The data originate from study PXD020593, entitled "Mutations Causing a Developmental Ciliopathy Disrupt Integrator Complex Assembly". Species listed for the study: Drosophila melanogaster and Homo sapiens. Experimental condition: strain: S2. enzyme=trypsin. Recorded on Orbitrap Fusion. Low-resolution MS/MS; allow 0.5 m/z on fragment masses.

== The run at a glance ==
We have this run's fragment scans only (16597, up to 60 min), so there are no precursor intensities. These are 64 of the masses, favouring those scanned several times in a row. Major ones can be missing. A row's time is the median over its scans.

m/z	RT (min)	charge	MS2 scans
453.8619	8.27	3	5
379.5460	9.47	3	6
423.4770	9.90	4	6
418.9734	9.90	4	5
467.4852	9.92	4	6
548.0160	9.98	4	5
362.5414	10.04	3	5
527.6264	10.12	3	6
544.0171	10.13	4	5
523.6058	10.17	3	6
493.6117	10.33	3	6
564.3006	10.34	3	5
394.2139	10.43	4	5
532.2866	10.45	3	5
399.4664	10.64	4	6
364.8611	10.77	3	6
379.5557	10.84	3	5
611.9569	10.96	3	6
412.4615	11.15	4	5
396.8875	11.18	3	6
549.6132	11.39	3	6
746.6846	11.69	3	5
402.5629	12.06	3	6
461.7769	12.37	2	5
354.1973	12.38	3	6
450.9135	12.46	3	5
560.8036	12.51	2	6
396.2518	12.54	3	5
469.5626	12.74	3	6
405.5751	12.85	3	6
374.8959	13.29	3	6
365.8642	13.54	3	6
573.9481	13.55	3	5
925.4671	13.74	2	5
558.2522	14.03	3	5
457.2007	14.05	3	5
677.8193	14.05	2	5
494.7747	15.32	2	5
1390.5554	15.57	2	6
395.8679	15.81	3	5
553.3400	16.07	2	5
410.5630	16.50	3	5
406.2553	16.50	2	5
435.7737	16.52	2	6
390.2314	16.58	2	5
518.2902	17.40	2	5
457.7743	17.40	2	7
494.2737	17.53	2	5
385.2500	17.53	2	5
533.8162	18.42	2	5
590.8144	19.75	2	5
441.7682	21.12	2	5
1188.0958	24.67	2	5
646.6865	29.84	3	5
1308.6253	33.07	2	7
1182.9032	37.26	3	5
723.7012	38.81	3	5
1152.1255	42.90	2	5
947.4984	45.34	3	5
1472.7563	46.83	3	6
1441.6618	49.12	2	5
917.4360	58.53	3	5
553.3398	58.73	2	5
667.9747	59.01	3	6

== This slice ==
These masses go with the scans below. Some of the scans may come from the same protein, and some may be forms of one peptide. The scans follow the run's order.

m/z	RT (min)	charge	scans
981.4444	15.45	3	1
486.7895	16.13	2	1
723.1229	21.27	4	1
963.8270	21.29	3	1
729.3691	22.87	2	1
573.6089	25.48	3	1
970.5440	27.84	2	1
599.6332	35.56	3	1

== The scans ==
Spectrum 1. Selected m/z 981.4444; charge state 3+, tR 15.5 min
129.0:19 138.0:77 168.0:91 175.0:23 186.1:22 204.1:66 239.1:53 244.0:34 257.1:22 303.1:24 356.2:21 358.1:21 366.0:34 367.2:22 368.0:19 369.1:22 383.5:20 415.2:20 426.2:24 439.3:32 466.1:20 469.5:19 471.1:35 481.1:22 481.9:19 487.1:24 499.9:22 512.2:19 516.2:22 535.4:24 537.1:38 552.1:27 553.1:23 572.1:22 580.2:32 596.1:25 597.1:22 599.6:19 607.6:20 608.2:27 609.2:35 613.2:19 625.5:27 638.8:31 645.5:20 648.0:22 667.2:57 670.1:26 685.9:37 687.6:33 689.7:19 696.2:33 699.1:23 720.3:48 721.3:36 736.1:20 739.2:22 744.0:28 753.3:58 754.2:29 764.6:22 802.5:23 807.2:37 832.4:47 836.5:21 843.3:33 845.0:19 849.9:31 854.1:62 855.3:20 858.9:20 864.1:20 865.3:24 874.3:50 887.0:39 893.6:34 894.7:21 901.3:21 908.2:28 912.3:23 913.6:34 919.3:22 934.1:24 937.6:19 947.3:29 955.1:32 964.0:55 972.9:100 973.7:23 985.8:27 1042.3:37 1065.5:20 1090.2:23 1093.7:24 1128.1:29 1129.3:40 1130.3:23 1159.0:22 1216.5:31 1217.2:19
Candidate: LNNEAAAASSGAAAGDNQLSSSTTGSGSSSSGK 90%
From: BTB-protein-VII, isoform F (BtbVII, Q9VZU5)
Fragment annotation: y1-H2O = 129.0, y2-H2O = 186.1, y2 = 204.1, b4 = 471.1, y6 = 552.1, b6-NH3 = 596.1, y7 = 609.2, b6 = 613.2, y8 = 696.2, y9 = 753.3, y9 M+1 = 754.2, b18++ = 807.2, y10 = 854.1, y10 M+1 = 855.3, b10-NH3 = 912.3, y11 = 955.1, y12 = 1042.3, y13 = 1129.3, y13 M+1 = 1130.3, y14 = 1216.5

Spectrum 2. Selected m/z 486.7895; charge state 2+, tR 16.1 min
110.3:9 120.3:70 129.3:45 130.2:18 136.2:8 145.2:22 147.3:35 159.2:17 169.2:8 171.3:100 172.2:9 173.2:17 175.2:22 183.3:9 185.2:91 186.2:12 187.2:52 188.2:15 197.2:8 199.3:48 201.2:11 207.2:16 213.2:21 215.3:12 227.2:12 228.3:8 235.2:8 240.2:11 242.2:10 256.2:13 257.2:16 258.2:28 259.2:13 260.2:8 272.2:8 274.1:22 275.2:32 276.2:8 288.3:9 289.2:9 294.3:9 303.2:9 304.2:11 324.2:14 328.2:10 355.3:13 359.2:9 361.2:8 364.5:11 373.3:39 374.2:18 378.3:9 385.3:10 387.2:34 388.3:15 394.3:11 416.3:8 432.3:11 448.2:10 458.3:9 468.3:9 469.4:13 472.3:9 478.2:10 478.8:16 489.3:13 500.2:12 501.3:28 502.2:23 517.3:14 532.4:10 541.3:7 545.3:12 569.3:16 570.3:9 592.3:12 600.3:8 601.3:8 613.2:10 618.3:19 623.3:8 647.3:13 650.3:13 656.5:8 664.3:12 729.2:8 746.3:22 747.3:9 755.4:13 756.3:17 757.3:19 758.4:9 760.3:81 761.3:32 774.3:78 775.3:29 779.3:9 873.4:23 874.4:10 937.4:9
Candidate: VVGSELIQK 95%
From: 26S proteasome regulatory subunit 4 (Rpt2, P48601) (or a close relative)
Fragment annotation: y1 = 147.3, a2 = 171.3, b2 = 199.3, b3 = 256.2, y2-H2O = 257.2, y2 = 275.2, b5 = 472.3, y4 = 501.3, y7 = 774.3, y7 M+1 = 775.3, y8 = 873.4, y8 M+1 = 874.4

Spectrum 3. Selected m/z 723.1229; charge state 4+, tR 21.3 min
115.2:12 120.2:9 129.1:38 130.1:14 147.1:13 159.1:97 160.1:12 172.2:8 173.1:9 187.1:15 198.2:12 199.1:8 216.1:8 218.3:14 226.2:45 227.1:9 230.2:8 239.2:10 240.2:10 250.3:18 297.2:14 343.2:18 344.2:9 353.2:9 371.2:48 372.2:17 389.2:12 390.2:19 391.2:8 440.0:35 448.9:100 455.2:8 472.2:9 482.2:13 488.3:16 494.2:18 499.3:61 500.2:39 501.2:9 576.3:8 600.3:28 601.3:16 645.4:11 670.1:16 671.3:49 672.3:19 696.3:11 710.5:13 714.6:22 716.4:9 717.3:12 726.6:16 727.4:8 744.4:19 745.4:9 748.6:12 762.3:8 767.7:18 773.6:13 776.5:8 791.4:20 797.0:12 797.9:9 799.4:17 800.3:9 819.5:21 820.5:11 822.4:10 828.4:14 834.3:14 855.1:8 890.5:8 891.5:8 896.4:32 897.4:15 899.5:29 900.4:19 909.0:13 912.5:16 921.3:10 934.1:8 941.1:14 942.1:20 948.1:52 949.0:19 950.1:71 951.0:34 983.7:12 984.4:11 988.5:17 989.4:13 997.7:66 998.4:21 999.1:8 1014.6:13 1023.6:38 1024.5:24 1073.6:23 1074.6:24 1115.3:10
Candidate: KQPQYVPTMPNSSHLDAVPQATPINR 99%
From: GH08712p (Snr1, Q24090)
Fragment annotation: b2++ = 129.1, y4++ = 250.3, y8++ = 448.9, b4 = 482.2, y4 = 499.3, y5 = 600.3, b5 = 645.4, y6 = 671.3, y6 M+1 = 672.3, y13++ or a6 = 716.4, b6 = 744.4, b6 M+1 = 745.4, y7 = 799.4, y7 M+1 = 800.3, b15++ = 855.1, y8 = 896.4, y8 M+1 = 897.4, y17++ = 909.0, b16++ = 912.5, b17++ = 948.1, b18++ = 997.7, y20++ or b9 = 1073.6

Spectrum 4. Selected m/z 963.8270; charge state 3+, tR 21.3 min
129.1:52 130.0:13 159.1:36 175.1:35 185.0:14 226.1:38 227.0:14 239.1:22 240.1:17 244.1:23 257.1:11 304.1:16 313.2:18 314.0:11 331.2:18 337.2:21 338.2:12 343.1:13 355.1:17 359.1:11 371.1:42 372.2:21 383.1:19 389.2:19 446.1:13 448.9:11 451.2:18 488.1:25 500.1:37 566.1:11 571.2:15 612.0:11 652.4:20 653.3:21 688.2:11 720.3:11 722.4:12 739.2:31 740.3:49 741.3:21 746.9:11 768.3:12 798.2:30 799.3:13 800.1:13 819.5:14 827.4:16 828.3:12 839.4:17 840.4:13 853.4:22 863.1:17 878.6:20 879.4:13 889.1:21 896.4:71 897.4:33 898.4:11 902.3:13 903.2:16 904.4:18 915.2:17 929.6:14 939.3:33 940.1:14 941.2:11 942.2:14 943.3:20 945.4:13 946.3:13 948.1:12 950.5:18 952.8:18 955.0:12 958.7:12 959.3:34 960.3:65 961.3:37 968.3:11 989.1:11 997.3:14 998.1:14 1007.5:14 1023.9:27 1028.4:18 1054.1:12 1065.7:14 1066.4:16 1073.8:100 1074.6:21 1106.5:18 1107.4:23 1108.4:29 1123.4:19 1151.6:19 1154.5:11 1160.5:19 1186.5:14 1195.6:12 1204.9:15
The same neutral mass as scan 3, in a different charge state and at about the same time. The peaks in common include that scan's b2++, b17++ and y8.
Candidate: KQPQYVPTMPNSSHLDAVPQATPINR 90%
From: GH08712p (Snr1, Q24090)
Fragment annotation: b2++ = 129.1, y1 = 175.1, b2-H2O = 239.1, b2 = 257.1, b3-NH3 = 337.2, y6-H2O = 653.3, b14++ or b22+++ = 798.2, y8 = 896.4, y8 M+1 = 897.4, b17++ = 948.1, y10 = 1066.4, y20++ = 1073.8

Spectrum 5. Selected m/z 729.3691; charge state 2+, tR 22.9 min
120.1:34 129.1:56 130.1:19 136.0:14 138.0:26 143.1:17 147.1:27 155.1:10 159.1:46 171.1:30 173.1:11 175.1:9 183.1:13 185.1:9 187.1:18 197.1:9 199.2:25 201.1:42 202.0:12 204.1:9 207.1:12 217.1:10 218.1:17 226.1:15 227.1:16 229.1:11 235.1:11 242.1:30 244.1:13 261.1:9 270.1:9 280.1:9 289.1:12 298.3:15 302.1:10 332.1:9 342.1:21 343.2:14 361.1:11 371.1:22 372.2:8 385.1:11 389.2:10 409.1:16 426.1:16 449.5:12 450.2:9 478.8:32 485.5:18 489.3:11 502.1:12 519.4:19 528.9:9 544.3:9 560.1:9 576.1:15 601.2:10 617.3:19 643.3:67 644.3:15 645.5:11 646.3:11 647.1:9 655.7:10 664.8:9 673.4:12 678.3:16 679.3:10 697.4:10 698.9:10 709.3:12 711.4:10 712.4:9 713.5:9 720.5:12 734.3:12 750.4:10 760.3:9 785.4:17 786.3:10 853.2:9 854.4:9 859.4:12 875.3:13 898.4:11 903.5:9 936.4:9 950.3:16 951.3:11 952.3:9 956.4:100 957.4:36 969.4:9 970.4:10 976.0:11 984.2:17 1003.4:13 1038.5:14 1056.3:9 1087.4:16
Candidate: GLAEMPTDPANLTK 99%
From: BTB-protein-VII, isoform F (BtbVII, Q9VZU5)
Fragment annotation: y1-H2O = 129.1, a2 = 143.1, y1 = 147.1, b2 = 171.1, b3 = 242.1, y3 = 361.1, b4 = 371.1, y9++ = 478.8, b5 = 502.1, y6 = 643.3, y6 M+1 = 644.3, prec-H2O++ = 720.5, y8 = 859.4, y9 = 956.4, y9 M+1 = 957.4, y10 = 1087.4

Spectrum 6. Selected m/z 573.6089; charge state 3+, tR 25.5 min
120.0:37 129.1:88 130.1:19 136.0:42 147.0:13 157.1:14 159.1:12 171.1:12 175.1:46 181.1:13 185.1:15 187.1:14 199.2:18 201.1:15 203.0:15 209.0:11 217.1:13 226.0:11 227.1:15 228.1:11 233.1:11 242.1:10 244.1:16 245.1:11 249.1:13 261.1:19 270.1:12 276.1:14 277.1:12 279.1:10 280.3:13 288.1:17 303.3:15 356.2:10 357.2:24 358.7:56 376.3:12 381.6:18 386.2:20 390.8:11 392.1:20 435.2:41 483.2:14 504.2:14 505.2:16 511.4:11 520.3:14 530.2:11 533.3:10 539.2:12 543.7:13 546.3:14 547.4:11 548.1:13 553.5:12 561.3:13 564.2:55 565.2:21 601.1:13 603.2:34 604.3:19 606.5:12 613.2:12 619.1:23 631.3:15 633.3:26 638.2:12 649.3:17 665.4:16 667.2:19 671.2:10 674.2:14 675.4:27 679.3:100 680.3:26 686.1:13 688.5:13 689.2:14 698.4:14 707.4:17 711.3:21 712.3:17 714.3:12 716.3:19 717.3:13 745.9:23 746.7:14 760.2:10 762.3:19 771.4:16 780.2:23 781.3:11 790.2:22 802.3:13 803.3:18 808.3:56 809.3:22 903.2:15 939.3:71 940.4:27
Candidate: IKDYLM[+15.9949]MEDEFIR 98%
From: 26S proteasome regulatory subunit 4 (Rpt2, P48601)
Fragment annotation: F immonium = 120.0, Y immonium = 136.0, y1-H2O = 157.1, y1 = 175.1, b2 = 242.1, y2-H2O = 270.1, y2 = 288.1, b3 = 357.2, b6++ = 390.8, y3 = 435.2, b4 = 520.3, y8++ = 543.7, y4 = 564.2, y4 M+1 = 565.2, b5 = 633.3, y5 = 679.3, y5 M+1 = 680.3, b11++ = 716.3, b6 = 780.2, b6 M+1 = 781.3, y12++ = 803.3, y6 = 808.3, y6 M+1 = 809.3, y7 = 939.3, y7 M+1 = 940.4

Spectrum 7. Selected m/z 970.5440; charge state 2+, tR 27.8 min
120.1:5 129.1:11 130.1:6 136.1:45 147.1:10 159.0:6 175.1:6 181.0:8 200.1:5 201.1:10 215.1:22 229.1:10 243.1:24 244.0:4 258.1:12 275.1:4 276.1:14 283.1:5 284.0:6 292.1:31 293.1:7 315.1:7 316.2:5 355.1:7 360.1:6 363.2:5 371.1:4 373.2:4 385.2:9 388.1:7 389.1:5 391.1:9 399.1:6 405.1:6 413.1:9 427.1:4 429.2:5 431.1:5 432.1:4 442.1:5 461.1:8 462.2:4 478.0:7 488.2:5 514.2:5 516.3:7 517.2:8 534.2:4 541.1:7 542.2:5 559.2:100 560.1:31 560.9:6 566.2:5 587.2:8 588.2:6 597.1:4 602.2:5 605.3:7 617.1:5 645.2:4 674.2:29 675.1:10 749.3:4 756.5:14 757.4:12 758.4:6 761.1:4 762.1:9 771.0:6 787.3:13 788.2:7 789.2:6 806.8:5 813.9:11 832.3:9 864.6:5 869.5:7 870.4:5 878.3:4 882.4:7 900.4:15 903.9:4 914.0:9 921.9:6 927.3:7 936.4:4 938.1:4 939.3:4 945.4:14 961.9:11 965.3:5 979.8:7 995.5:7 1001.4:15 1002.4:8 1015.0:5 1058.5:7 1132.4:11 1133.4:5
Candidate: LAESGLSSHILASSVSLLR 90%
From: GH08712p (Snr1, Q24090)
Fragment annotation: y1 = 175.1, a4 = 373.2, y5 = 587.2, y16++ = 813.9, y8 = 832.3, b9 = 882.4, y18++ = 914.0, y9 = 945.4, b10 = 995.5

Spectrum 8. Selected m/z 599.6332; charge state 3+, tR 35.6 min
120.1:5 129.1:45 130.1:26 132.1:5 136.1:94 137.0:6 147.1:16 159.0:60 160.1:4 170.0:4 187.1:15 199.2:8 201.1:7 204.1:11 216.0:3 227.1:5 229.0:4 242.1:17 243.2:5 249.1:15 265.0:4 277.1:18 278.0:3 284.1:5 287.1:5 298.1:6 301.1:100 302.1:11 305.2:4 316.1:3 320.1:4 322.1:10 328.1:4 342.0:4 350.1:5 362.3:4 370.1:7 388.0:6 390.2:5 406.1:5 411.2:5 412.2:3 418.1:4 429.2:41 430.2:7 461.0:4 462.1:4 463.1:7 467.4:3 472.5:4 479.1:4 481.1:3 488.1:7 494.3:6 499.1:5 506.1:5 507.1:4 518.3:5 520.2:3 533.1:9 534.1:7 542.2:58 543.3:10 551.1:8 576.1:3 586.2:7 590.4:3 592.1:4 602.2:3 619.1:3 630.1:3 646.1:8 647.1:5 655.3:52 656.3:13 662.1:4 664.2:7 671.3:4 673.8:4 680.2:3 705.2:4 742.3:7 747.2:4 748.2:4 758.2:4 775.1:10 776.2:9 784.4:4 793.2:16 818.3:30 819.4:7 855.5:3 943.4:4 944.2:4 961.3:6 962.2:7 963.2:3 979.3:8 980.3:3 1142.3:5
Candidate: none found

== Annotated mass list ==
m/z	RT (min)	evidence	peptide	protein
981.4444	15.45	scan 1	LNNEAAAASSGAAAGDNQLSSSTTGSGSSSSGK	BtbVII
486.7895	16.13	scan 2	VVGSELIQK	Rpt2 (or a close relative)
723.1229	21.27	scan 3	KQPQYVPTMPNSSHLDAVPQATPINR	Snr1
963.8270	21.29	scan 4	KQPQYVPTMPNSSHLDAVPQATPINR	Snr1
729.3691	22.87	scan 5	GLAEMPTDPANLTK	BtbVII
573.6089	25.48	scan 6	IKDYLM[+15.9949]MEDEFIR	Rpt2
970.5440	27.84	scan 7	LAESGLSSHILASSVSLLR	Snr1
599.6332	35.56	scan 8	unknown	-

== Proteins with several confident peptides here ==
- Scans 1 and 5: 2 peptides of BTB-protein-VII, isoform F (BtbVII, Q9VZU5). These scans cover residues 113-126 and 848-880 of its 907 residues.
- Scans 2 and 6: 2 peptides of 26S proteasome regulatory subunit 4 (Rpt2, P48601). These scans cover residues 67-79 and 249-257 of its 439 residues. 1 of the peptides could also come from a close relative.
- Scans 3, 4 and 7: 2 peptides of GH08712p (Snr1, Q24090). These scans cover residues 59-77 and 112-137 of its 370 residues.